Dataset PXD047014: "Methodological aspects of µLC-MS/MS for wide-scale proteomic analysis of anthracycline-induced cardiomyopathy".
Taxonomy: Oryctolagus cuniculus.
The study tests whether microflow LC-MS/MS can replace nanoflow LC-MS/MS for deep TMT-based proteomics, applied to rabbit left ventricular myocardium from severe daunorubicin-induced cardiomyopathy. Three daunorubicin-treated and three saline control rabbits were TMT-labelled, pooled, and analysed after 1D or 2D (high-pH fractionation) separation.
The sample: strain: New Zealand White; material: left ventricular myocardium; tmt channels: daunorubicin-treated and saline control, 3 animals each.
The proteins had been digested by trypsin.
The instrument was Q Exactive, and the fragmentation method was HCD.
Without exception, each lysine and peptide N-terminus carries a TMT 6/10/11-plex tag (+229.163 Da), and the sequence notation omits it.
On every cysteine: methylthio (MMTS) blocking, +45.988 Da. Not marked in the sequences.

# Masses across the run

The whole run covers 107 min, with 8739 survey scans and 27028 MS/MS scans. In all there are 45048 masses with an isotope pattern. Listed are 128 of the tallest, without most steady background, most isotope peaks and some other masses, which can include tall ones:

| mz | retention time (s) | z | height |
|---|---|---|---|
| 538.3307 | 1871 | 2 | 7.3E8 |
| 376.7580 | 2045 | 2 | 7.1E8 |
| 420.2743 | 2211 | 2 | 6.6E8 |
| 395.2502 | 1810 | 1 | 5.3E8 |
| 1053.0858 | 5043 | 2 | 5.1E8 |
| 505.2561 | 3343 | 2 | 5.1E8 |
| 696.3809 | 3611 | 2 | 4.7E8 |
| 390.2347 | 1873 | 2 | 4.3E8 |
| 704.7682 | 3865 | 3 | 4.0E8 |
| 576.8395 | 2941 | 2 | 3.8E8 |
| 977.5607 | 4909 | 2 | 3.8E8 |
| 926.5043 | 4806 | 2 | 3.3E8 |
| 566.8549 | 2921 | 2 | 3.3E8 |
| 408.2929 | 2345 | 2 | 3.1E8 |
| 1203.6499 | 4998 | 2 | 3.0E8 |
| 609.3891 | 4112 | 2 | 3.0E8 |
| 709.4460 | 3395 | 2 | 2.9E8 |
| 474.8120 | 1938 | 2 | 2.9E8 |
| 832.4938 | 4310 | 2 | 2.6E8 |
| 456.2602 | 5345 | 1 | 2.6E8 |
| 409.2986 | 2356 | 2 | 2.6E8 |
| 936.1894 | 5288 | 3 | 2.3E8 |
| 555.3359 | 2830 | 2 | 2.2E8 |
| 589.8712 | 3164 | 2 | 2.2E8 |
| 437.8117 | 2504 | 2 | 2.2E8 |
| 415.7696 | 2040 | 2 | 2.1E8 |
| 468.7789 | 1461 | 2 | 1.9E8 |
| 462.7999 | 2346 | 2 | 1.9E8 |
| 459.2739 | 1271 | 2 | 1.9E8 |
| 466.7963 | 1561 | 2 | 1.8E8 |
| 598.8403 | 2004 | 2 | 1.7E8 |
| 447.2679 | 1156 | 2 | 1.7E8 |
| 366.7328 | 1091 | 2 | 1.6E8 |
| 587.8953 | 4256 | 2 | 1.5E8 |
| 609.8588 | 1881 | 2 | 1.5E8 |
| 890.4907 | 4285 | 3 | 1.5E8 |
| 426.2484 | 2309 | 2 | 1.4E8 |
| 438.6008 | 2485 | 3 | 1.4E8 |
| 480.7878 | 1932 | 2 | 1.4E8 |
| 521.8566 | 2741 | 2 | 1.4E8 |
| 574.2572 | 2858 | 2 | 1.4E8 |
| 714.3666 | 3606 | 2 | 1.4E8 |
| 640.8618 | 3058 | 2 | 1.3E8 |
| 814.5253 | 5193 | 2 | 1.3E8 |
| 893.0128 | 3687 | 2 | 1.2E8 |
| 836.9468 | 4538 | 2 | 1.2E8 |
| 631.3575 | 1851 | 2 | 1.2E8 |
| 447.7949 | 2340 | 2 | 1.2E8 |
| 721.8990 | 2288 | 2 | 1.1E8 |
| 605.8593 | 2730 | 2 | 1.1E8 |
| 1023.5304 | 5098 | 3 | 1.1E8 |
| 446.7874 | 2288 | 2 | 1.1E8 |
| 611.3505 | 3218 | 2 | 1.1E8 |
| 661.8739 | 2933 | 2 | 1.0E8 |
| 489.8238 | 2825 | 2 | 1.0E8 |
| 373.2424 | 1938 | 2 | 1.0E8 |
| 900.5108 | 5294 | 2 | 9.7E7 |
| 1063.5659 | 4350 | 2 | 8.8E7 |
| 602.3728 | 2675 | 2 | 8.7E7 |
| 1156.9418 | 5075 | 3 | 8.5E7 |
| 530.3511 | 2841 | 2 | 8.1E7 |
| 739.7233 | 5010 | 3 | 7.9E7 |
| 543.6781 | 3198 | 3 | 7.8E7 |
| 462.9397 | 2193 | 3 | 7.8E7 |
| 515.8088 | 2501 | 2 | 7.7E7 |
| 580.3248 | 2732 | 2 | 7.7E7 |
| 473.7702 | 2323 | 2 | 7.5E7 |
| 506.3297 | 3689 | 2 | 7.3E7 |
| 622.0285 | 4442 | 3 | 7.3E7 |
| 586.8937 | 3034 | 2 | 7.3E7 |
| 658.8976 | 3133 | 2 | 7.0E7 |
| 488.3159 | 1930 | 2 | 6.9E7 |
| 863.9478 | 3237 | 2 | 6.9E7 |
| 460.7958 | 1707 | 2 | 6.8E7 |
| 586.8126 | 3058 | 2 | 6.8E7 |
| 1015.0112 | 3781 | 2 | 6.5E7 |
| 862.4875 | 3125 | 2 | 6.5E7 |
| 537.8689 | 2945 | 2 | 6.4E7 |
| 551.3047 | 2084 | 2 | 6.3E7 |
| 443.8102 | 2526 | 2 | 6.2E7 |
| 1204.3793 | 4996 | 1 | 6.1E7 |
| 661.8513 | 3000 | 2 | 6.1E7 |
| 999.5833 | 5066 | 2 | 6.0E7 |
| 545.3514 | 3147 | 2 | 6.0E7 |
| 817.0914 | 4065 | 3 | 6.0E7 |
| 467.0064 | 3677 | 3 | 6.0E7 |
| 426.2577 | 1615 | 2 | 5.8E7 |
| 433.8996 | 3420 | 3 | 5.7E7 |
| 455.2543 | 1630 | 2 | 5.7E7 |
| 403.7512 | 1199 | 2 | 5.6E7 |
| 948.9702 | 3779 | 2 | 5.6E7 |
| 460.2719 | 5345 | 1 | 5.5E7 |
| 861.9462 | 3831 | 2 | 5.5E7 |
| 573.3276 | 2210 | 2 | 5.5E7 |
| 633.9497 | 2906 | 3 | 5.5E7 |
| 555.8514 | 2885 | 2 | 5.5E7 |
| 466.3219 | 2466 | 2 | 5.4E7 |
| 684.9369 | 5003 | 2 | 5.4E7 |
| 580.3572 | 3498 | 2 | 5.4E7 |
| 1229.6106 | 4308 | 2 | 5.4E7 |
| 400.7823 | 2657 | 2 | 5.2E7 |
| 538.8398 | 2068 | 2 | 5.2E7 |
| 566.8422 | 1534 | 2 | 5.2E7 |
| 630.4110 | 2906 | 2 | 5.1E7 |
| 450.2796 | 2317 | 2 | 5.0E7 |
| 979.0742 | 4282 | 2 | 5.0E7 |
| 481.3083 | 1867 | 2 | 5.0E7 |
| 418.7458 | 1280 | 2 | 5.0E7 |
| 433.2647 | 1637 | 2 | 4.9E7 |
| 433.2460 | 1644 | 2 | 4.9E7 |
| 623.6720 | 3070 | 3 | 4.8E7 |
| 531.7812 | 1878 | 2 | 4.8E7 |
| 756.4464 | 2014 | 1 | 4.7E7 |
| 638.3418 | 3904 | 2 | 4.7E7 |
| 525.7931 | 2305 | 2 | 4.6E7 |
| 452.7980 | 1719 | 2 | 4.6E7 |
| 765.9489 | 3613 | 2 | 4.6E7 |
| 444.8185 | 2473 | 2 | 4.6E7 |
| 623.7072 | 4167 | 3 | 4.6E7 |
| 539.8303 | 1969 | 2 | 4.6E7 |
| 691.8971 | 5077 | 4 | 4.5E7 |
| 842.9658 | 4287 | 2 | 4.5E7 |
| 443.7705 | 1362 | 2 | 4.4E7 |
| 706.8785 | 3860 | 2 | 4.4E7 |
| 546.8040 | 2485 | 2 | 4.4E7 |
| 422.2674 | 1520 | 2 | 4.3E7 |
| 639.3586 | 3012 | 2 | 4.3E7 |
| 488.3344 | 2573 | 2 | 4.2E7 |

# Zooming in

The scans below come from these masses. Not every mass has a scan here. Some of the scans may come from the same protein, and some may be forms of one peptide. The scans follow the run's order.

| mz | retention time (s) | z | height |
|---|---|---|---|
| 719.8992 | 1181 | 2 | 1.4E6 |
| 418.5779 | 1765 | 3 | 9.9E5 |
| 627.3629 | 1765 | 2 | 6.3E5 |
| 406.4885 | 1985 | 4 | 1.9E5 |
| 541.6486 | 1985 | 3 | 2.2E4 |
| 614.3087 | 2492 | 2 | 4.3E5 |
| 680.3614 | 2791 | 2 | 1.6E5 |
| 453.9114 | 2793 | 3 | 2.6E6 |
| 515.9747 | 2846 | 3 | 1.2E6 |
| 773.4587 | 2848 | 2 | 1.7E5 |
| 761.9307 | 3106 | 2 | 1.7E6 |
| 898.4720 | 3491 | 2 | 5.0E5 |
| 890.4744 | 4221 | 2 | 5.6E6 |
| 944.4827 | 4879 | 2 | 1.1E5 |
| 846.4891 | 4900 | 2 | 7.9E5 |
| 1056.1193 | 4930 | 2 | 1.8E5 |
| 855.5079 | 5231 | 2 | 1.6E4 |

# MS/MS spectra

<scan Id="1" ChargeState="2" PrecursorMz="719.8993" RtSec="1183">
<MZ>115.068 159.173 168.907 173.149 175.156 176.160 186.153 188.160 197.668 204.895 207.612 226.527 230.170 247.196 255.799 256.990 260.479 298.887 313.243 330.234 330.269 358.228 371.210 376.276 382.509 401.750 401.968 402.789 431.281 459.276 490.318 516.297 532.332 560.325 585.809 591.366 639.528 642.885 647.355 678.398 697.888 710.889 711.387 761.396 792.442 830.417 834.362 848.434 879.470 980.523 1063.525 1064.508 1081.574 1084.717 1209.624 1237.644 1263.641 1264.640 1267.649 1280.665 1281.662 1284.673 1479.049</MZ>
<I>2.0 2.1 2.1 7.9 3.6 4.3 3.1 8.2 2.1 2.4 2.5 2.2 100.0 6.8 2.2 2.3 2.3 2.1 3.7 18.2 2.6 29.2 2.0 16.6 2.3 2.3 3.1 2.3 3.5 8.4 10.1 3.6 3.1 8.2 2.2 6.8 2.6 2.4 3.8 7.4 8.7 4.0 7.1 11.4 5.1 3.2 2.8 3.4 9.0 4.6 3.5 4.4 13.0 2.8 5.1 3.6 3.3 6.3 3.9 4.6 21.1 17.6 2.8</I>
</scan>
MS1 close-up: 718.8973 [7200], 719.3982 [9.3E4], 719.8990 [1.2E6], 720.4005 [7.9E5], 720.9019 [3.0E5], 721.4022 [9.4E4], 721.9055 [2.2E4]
Call: QTTSNSTNK
ID confidence: 99%
Protein: Monocarboxylate transporter 2 (SLC16A7, G1SIY0)
Peak assignments:
* 230.170 = whole tag
* 330.234 = a1
* 358.228 = b1
* 376.276 = y1
* 431.281 = a2
* 459.276 = b2
* 490.318 = y2
* 532.332 = a3
* 560.325 = b3
* 591.366 = y3
* 647.355 = b4
* 678.398 = y4
* 710.889 = prec-H2O++
* 711.387 = prec-NH3++
* 761.396 = b5
* 792.442 = y5
* 830.417 = b6-H2O
* 848.434 = b6
* 879.470 = y6
* 980.523 = y7
* 1063.525 = b8
* 1081.574 = y8

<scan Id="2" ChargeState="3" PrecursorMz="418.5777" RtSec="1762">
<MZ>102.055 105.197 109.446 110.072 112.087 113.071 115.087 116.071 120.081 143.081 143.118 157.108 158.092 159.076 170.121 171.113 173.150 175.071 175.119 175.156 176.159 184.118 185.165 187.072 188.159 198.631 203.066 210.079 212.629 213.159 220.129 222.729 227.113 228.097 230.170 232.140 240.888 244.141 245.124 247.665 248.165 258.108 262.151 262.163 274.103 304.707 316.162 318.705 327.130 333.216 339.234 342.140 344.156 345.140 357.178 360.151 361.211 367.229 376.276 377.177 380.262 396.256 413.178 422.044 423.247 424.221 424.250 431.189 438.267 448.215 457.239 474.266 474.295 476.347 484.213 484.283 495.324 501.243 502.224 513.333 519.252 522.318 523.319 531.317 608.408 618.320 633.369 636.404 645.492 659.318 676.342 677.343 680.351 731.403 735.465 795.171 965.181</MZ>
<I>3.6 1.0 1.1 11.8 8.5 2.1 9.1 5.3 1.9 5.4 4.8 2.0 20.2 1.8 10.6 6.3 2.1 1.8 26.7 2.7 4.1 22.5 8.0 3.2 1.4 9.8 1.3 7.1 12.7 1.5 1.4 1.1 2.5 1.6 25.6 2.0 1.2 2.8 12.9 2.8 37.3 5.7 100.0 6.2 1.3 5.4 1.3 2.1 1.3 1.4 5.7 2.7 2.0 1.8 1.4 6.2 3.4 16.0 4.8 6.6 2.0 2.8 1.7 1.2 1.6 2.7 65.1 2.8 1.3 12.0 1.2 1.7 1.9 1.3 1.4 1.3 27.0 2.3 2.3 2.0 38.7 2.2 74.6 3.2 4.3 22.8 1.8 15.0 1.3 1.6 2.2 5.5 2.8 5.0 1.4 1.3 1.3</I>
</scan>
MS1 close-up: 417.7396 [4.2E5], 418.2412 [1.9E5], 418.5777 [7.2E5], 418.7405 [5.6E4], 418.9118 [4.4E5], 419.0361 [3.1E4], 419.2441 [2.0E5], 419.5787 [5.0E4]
Call: HGVIVAADSR
ID confidence: 99%
Protein: Proteasome subunit beta (PSMB5, G1T4Q9)
Peak assignments:
* 110.072 = immonium H
* 112.087 = immonium R-NH3
* 115.087 = int. AA-CO
* 143.081 = int. AA
* 143.118 = int. VA-CO
* 157.108 = y1-H2O
* 158.092 = y1-NH3
* 159.076 = int. AD-CO
* 171.113 = int. VA
* 175.071 = int. DS-CO
* 175.119 = y1
* 184.118 = b1++
* 185.165 = int. VI-CO
* 187.072 = int. AD
* 203.066 = int. DS
* 212.629 = b2++
* 213.159 = int. VI
* 230.170 = whole tag
* 244.141 = y2-H2O
* 245.124 = y2-NH3
* 258.108 = int. AAD
* 262.151 = y2
* 262.163 = b3++
* 274.103 = int. ADS
* 318.705 = b4++
* 339.234 = a1
* 345.140 = int. AADS
* 357.178 = int. VAAD
* 360.151 = y3-NH3
* 367.229 = b1
* 377.177 = y3
* 396.256 = a2
* 424.250 = b2
* 431.189 = y4-NH3
* 448.215 = y4
* 495.324 = a3
* 501.243 = y5-H2O
* 502.224 = y5-NH3
* 519.252 = y5
* 523.319 = b3
* 608.408 = a4
* 618.320 = y6
* 636.404 = b4
* 731.403 = y7
* 735.465 = b5

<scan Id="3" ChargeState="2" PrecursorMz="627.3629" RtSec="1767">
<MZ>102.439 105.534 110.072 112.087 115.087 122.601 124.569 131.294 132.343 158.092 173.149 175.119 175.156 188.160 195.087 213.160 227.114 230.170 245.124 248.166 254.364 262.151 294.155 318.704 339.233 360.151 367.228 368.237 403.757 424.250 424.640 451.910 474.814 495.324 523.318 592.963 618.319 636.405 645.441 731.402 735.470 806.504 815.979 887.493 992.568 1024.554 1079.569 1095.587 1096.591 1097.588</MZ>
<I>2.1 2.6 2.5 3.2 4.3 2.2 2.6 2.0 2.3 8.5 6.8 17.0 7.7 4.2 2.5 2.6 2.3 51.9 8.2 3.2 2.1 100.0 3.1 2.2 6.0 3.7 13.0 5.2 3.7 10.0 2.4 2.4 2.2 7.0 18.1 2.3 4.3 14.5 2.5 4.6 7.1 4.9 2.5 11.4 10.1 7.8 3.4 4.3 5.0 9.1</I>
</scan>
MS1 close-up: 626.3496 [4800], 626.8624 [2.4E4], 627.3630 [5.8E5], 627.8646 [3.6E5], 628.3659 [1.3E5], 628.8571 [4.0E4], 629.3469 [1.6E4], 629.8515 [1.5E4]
Same neutral mass as scan 2, at another charge and at about the same time. The peaks in common include that scan's b2, b3, b4, b5, y1, y2, y6 and y7.
Call: HGVIVAADSR
ID confidence: 99%
Protein: Proteasome subunit beta (PSMB5, G1T4Q9)
Peak assignments:
* 110.072 = immonium H
* 112.087 = immonium R-NH3
* 158.092 = y1-NH3
* 175.119 = y1
* 213.160 = int. VI
* 230.170 = whole tag
* 245.124 = y2-NH3
* 262.151 = y2
* 339.233 = a1
* 360.151 = y3-NH3
* 367.228 = b1
* 368.237 = b5++
* 403.757 = b6++
* 424.250 = b2
* 495.324 = a3
* 523.318 = b3
* 618.319 = y6
* 636.405 = b4
* 731.402 = y7
* 735.470 = b5
* 806.504 = b6
* 887.493 = y9
* 992.568 = b8

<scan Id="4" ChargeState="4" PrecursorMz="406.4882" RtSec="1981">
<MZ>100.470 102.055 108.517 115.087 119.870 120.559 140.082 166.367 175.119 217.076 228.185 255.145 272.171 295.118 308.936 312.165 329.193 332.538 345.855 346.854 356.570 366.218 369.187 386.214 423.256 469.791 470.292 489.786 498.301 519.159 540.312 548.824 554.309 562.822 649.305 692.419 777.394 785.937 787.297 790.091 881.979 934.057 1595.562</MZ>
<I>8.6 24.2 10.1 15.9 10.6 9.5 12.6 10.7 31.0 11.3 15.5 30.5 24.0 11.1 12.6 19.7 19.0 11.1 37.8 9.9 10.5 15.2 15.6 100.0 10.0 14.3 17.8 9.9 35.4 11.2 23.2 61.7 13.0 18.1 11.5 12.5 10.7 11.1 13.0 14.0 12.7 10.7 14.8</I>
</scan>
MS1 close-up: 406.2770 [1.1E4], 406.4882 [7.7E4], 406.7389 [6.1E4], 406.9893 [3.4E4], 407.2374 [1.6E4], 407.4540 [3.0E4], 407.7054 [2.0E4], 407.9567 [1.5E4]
Call: RRPEIGGELGGPR
ID confidence: 99%
Protein: Sodium/calcium exchanger 1 (SLC8A1, A0A5F9CIA3)
Peak assignments:
* 102.055 = immonium E
* 175.119 = y1
* 255.145 = y2-NH3
* 272.171 = y2
* 312.165 = y3-NH3
* 329.193 = y3
* 332.538 = b7+++
* 369.187 = y4-NH3
* 386.214 = y4
* 469.791 = b6++
* 489.786 = b7-NH3++
* 498.301 = b7++
* 554.309 = b8-NH3++
* 562.822 = b8++

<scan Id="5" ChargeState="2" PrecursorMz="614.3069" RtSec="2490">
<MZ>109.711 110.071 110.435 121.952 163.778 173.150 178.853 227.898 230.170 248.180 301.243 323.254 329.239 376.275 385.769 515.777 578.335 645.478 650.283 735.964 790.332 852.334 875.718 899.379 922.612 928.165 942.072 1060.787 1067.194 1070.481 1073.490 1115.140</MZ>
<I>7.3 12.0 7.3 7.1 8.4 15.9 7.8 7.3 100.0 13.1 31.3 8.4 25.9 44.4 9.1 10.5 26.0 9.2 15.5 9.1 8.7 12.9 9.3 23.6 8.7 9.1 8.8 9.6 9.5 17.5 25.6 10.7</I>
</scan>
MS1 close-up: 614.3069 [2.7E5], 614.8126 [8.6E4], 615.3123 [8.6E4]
Call: VCGDSDK
ID confidence: 75%
Runners-up: another sequence or form (25%)
Protein: T-complex protein 1 subunit zeta (CCT6, O77622), if the peptide is right
Peak assignments:
* 230.170 = whole tag
* 301.243 = a1
* 329.239 = b1
* 376.275 = y1
* 578.335 = y3
* 650.283 = b4
* 852.334 = b6
* 899.379 = y6

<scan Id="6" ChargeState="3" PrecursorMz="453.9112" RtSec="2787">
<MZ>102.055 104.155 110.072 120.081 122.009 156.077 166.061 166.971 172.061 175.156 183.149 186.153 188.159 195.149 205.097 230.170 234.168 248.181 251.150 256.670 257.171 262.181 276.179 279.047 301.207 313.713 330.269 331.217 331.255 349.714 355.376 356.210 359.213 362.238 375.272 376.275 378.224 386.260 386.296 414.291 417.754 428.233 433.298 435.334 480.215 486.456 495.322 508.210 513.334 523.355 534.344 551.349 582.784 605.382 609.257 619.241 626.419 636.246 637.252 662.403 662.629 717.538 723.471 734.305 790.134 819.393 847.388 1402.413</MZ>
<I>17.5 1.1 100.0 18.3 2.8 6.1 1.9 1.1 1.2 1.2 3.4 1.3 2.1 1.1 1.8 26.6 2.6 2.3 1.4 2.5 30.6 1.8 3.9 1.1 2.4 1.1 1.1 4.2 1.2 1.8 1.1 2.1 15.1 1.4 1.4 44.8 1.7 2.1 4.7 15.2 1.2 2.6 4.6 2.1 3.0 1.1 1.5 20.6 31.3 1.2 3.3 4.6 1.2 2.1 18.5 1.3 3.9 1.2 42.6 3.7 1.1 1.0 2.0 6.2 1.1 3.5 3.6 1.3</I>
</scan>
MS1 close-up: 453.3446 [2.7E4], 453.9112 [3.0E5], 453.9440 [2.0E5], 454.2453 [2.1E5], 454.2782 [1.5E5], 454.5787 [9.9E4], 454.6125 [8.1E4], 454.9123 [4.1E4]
Call: ECEPLHK
ID confidence: 99%
Protein: Monocarboxylate transporter 2 (SLC16A7, G1SIY0)
Peak assignments:
* 102.055 = immonium E
* 110.072 = immonium H
* 230.170 = whole tag
* 251.150 = int. LH
* 257.171 = y2++
* 279.047 = int. CE
* 313.713 = y3++
* 331.217 = a1
* 359.213 = b1
* 362.238 = y4++
* 376.275 = y1
* 417.754 = y5-H2O++
* 480.215 = a2
* 495.322 = y2-H2O
* 508.210 = b2
* 513.334 = y2
* 609.257 = a3
* 619.241 = b3-H2O
* 626.419 = y3
* 637.252 = b3
* 723.471 = y4
* 734.305 = b4
* 819.393 = a5
* 847.388 = b5

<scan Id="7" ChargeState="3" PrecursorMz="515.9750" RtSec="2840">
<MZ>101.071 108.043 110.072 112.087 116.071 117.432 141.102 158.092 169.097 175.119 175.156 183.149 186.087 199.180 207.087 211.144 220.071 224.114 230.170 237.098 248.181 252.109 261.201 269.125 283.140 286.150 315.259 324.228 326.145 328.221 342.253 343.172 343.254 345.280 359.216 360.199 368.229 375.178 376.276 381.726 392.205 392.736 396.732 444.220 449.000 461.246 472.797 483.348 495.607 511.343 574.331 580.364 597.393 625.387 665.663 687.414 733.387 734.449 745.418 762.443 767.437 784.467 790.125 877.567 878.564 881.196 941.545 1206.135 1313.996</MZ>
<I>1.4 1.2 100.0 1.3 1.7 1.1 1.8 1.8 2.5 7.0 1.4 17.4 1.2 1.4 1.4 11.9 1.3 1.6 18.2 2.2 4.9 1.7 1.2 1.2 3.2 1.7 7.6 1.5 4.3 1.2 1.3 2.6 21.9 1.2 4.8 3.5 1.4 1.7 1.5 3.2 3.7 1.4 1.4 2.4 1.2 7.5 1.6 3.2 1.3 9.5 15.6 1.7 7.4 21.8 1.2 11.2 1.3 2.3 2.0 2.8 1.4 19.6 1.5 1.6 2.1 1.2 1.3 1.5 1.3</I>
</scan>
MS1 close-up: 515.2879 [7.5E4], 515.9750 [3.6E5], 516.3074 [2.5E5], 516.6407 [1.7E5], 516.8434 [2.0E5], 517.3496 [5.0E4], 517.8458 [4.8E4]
Call: LPANHPLLTGQR
ID confidence: 99%
Protein: V-type proton ATPase catalytic subunit A (ATP6V1A, G1SR29)
Peak assignments:
* 101.071 = immonium Q
* 110.072 = immonium H
* 112.087 = immonium R-NH3
* 141.102 = int. PA-CO
* 158.092 = y1-NH3
* 169.097 = int. PA
* 175.119 = y1
* 183.149 = int. PL-CO
* 186.087 = int. AN
* 211.144 = int. PL
* 224.114 = int. NH-CO
* 230.170 = whole tag
* 252.109 = int. NH
* 283.140 = int. PAN
* 286.150 = y2-NH3
* 315.259 = a1
* 324.228 = int. PLL
* 328.221 = int. LLT
* 343.172 = y3-NH3
* 343.254 = b1
* 360.199 = y3
* 381.726 = b5++
* 392.736 = y7++
* 444.220 = y4-NH3
* 461.246 = y4
* 483.348 = a3
* 511.343 = b3
* 574.331 = y5
* 597.393 = a4
* 625.387 = b4
* 687.414 = y6
* 734.449 = a5
* 745.418 = b5-NH3
* 762.443 = b5
* 767.437 = y7-NH3
* 784.467 = y7

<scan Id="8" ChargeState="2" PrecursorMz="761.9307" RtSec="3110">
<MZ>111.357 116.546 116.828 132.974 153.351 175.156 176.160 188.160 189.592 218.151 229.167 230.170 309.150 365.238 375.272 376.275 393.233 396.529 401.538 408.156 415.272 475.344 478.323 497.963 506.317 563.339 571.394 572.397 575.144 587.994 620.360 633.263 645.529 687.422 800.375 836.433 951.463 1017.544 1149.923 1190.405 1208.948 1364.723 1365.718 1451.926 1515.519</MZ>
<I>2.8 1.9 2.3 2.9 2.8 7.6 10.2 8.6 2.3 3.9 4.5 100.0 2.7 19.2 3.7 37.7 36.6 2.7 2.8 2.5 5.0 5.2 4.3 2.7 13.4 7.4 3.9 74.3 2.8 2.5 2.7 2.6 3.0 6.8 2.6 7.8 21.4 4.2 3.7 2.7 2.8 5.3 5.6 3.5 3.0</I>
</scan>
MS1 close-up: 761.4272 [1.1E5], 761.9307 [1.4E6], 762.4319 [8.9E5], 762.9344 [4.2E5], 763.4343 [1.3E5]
Call: YLGGTDDPVK
ID confidence: 99%
Protein: Liver carboxylesterase 1 (P12337)
Peak assignments:
* 230.170 = whole tag
* 365.238 = a1
* 376.275 = y1
* 393.233 = b1
* 475.344 = y2
* 478.323 = a2
* 506.317 = b2
* 563.339 = b3
* 572.397 = y3
* 620.360 = b4
* 687.422 = y4
* 836.433 = b6
* 951.463 = b7
* 1017.544 = y8

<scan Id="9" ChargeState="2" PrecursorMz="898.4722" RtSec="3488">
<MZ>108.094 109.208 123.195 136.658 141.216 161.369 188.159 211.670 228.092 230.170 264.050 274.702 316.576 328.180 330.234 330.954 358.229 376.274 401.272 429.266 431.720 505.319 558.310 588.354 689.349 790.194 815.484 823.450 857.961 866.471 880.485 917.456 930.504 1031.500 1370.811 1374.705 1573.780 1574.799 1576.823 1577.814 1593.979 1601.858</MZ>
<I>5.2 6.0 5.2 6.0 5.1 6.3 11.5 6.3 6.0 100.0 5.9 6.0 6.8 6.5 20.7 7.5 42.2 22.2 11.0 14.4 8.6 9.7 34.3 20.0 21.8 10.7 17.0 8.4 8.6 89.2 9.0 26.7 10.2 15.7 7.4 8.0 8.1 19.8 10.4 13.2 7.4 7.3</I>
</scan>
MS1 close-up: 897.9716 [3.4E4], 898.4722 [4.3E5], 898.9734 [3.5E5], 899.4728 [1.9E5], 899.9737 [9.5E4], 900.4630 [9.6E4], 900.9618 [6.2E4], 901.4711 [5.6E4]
Call: QAEMLDNLM(ox)EK
ID confidence: 99%
Protein: Adenylate kinase 2, mitochondrial (AK2, A0A5F9DRD9)
Peak assignments:
* 230.170 = whole tag
* 330.234 = a1
* 358.229 = b1
* 376.274 = y1
* 401.272 = a2
* 429.266 = b2
* 505.319 = y2
* 558.310 = b3
* 588.354 = y3-CH4SO
* 689.349 = b4
* 815.484 = y5-CH4SO
* 866.471 = prec-CH4SO++
* 917.456 = b6
* 930.504 = y6-CH4SO
* 1031.500 = b7
* 1374.705 = y10-CH4SO

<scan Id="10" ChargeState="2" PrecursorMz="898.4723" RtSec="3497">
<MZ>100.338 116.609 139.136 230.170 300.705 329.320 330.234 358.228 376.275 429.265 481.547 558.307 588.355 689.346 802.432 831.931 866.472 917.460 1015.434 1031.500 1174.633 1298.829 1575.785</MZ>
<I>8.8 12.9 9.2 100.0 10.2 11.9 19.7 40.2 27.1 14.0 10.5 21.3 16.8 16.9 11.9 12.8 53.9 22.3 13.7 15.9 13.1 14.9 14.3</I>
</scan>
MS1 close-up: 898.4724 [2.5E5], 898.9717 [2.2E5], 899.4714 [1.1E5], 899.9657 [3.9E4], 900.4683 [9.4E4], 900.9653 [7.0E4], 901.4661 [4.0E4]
The same precursor as scan 9 and at about the same time. The peaks in common include scan 9's b1, b2, b3, b4, b6, b7 and y1.
Call: QAEMLDNLM(ox)EK
ID confidence: 99%
Protein: Adenylate kinase 2, mitochondrial (AK2, A0A5F9DRD9)
Peak assignments:
* 230.170 = whole tag
* 330.234 = a1
* 358.228 = b1
* 376.275 = y1
* 429.265 = b2
* 558.307 = b3
* 588.355 = y3-CH4SO
* 689.346 = b4
* 802.432 = b5
* 866.472 = prec-CH4SO++
* 917.460 = b6
* 1031.500 = b7
* 1174.633 = y8-CH4SO

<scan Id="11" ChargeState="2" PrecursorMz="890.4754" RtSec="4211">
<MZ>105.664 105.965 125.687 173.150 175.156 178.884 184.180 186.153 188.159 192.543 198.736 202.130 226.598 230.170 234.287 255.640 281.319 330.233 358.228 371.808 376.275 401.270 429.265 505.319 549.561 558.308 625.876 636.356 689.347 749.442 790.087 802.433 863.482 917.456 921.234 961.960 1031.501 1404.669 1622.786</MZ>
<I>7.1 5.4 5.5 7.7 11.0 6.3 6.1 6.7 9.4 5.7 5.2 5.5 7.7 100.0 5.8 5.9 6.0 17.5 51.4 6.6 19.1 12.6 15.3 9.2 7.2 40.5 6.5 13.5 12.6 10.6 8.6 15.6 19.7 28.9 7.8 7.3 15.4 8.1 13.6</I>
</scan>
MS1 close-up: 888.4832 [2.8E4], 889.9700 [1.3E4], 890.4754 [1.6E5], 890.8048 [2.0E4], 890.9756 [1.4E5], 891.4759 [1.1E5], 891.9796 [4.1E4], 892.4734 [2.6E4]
Compared with scan 9, the neutral mass is about 15.99 Da lighter. The peaks in common include that scan's b1, b2, b3, b4, b6, b7, y1 and y2.
Call: QAEMLDNLMEK
ID confidence: 99%
Protein: Adenylate kinase 2, mitochondrial (AK2, A0A5F9DRD9)
Peak assignments:
* 230.170 = whole tag
* 330.233 = a1
* 358.228 = b1
* 376.275 = y1
* 401.270 = a2
* 429.265 = b2
* 505.319 = y2
* 558.308 = b3
* 636.356 = y3
* 689.347 = b4
* 749.442 = y4
* 802.433 = b5
* 863.482 = y5
* 917.456 = b6
* 1031.501 = b7
* 1404.669 = b10

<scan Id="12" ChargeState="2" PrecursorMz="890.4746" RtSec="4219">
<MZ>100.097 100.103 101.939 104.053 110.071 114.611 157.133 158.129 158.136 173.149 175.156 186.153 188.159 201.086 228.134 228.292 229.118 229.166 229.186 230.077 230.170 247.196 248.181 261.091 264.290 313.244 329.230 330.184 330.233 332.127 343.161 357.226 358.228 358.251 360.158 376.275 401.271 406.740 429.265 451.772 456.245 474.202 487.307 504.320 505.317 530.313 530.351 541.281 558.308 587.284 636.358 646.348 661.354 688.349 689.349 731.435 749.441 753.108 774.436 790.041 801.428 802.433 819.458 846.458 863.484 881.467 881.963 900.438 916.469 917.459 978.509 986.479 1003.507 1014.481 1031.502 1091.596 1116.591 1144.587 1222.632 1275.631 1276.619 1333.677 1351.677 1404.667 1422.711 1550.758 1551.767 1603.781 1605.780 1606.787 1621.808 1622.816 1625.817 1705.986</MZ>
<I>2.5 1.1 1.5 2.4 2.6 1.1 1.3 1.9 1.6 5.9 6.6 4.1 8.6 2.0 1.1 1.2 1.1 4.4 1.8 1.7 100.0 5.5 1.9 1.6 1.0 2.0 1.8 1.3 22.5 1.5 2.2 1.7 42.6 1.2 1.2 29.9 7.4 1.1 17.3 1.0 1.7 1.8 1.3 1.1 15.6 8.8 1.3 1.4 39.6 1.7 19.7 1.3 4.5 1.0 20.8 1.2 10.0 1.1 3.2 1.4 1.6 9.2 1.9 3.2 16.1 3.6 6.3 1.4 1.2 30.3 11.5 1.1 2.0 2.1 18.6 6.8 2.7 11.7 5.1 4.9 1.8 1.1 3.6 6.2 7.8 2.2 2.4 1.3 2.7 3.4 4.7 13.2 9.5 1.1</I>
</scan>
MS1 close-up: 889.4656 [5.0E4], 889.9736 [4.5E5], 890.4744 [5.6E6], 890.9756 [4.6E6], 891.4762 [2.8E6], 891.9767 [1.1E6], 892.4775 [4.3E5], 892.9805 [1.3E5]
Same precursor as scan 11 and at about the same time. Shared peaks include scan 11's b6, b7, b10, y1, y2, y3, y4 and y5.
Call: QAEMLDNLMEK
ID confidence: 99%
Protein: Adenylate kinase 2, mitochondrial (AK2, A0A5F9DRD9)
Peak assignments:
* 104.053 = immonium M
* 201.086 = int. AE
* 228.134 = int. NL
* 229.118 = int. LD
* 230.077 = int. DN
* 230.170 = whole tag
* 261.091 = int. EM
* 330.233 = a1
* 332.127 = int. AEM
* 343.161 = int. LDN
* 358.228 = b1
* 360.158 = int. MLD
* 376.275 = y1
* 401.271 = a2
* 429.265 = b2
* 456.245 = int. LDNL
* 474.202 = int. MLDN
* 487.307 = y2-H2O
* 505.317 = y2
* 530.313 = a3
* 541.281 = b3-NH3
* 558.308 = b3
* 636.358 = y3
* 661.354 = a4
* 689.349 = b4
* 731.435 = y4-H2O
* 749.441 = y4
* 774.436 = a5
* 802.433 = b5
* 846.458 = y5-NH3
* 863.484 = y5
* 881.467 = prec-H2O++
* 881.963 = prec-NH3++
* 900.438 = b6-NH3
* 917.459 = b6
* 978.509 = y6
* 1003.507 = a7
* 1014.481 = b7-NH3
* 1031.502 = b7
* 1091.596 = y7
* 1116.591 = a8
* 1144.587 = b8
* 1222.632 = y8
* 1275.631 = b9
* 1333.677 = y9-H2O
* 1351.677 = y9
* 1404.667 = b10
* 1422.711 = y10

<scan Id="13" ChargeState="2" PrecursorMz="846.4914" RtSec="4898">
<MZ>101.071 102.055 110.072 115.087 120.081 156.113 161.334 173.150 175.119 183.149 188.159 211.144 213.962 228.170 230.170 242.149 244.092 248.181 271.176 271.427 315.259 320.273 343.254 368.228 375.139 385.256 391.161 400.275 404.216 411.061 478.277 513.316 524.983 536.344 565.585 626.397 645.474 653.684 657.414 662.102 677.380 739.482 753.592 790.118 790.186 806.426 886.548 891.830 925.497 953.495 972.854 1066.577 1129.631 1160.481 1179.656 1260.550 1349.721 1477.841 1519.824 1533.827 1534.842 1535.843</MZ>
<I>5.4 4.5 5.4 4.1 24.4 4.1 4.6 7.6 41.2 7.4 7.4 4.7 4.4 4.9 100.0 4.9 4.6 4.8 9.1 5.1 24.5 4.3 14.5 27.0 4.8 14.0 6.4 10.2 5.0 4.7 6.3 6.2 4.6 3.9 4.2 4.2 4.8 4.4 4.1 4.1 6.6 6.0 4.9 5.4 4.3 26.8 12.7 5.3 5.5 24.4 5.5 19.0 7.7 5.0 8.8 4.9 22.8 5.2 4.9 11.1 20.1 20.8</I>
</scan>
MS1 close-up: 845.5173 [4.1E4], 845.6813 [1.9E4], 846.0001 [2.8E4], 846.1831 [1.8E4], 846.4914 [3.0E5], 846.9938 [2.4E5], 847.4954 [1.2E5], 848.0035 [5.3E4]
Call: IGYNEFLLQPLR
ID confidence: 99%
Protein: Catechol O-methyltransferase (COMT, A0A5F9DRQ6)
Peak assignments:
* 101.071 = immonium Q
* 102.055 = immonium E
* 120.081 = immonium F
* 175.119 = y1
* 183.149 = int. PL-CO
* 211.144 = int. PL
* 230.170 = whole tag
* 242.149 = int. LQ
* 244.092 = int. NE
* 271.176 = y2-NH3
* 315.259 = a1
* 343.254 = b1
* 368.228 = y3-NH3
* 385.256 = y3
* 391.161 = int. NEF
* 400.275 = b2
* 513.316 = y4
* 626.397 = y5
* 677.380 = b4
* 739.482 = y6
* 806.426 = b5
* 886.548 = y7
* 925.497 = a6
* 953.495 = b6
* 1066.577 = b7
* 1129.631 = y9
* 1179.656 = b8
* 1349.721 = y11

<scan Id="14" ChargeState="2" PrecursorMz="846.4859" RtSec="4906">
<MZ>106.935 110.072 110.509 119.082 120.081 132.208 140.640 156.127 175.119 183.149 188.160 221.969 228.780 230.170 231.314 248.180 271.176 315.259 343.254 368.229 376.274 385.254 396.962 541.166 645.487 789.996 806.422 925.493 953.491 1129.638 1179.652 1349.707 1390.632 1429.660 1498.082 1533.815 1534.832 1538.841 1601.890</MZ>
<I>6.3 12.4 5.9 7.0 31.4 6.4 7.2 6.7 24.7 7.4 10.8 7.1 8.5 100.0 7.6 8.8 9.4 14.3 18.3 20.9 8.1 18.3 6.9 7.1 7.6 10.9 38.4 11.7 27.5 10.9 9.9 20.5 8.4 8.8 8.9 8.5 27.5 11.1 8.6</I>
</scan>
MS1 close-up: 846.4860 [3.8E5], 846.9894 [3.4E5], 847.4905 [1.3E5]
The same precursor as scan 13 and at about the same time. The peaks in common include that scan's b1, b5, b6, b8, y1, y3, y9 and y11.
Call: IGYNEFLLQPLR
ID confidence: 99%
Protein: Catechol O-methyltransferase (COMT, A0A5F9DRQ6)
Peak assignments:
* 120.081 = immonium F
* 175.119 = y1
* 230.170 = whole tag
* 271.176 = y2-NH3
* 315.259 = a1
* 343.254 = b1
* 368.229 = y3-NH3
* 385.254 = y3
* 806.422 = b5
* 925.493 = a6
* 953.491 = b6
* 1129.638 = y9
* 1179.652 = b8
* 1349.707 = y11

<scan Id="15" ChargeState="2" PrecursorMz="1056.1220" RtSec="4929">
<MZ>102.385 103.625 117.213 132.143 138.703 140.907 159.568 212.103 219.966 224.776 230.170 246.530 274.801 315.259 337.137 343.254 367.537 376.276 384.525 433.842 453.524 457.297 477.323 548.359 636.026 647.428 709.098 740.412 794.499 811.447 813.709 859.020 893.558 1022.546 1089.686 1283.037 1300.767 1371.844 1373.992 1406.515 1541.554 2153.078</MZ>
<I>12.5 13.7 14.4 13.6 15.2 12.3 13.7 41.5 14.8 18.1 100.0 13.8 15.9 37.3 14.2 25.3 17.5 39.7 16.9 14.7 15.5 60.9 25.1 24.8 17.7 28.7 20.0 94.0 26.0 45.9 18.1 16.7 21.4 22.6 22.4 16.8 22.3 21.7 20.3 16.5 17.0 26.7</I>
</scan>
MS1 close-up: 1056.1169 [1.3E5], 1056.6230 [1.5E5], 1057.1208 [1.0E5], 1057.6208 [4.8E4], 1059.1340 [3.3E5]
Call: LNPADAPNPVVFVATK
ID confidence: 99%
Protein: Metastasis associated 1 family member 2 (MTA2, G1SW10)
Peak assignments:
* 212.103 = int. NP
* 230.170 = whole tag
* 315.259 = a1
* 343.254 = b1
* 376.276 = y1
* 457.297 = b2
* 477.323 = y2
* 548.359 = y3
* 647.428 = y4
* 740.412 = b5
* 794.499 = y5
* 811.447 = b6
* 893.558 = y6
* 1022.546 = b8
* 1089.686 = y8

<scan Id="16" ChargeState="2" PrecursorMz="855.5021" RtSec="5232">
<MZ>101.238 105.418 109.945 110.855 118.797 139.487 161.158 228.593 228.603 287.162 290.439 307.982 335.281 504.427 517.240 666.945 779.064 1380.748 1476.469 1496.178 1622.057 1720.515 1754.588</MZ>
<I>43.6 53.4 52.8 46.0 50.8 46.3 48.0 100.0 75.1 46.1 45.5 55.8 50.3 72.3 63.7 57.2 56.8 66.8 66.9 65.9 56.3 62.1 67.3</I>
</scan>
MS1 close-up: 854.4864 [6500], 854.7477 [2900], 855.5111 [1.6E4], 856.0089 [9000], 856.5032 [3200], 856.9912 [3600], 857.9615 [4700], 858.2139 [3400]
Call: no confident match

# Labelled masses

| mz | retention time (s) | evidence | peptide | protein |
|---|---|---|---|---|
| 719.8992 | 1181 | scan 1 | QTTSNSTNK | SLC16A7 |
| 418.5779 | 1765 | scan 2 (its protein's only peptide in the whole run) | HGVIVAADSR | PSMB5 (rests on one peptide) |
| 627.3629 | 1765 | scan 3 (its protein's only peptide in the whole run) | HGVIVAADSR | PSMB5 (rests on one peptide) |
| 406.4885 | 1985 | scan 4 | RRPEIGGELGGPR | SLC8A1 |
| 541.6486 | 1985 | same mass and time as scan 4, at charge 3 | RRPEIGGELGGPR | SLC8A1 |
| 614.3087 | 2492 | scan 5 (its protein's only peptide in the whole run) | VCGDSDK (uncertain) | CCT6, if the peptide is right (rests on one peptide) |
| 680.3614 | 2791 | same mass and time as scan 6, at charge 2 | ECEPLHK | SLC16A7 |
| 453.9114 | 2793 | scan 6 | ECEPLHK | SLC16A7 |
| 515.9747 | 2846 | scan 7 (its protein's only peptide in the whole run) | LPANHPLLTGQR | ATP6V1A (rests on one peptide) |
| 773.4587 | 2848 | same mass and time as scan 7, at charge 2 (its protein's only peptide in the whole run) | LPANHPLLTGQR | ATP6V1A (rests on one peptide) |
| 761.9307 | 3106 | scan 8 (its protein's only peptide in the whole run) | YLGGTDDPVK | Liver carboxylesterase 1 (P12337) (rests on one peptide) |
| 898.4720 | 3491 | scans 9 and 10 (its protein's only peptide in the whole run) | QAEMLDNLM(ox)EK | AK2 (rests on one peptide) |
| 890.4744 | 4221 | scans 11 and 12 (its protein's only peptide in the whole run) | QAEMLDNLMEK | AK2 (rests on one peptide) |
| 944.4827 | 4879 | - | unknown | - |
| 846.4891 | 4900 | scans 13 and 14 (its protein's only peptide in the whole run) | IGYNEFLLQPLR | COMT (rests on one peptide) |
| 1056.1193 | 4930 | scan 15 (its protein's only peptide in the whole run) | LNPADAPNPVVFVATK | MTA2 (rests on one peptide) |
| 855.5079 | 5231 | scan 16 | unknown | - |

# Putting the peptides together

- Scans 1 and 6: 2 peptides of Monocarboxylate transporter 2 (SLC16A7, G1SIY0). These scans cover residues 202-210 and 452-458 of its 484 residues.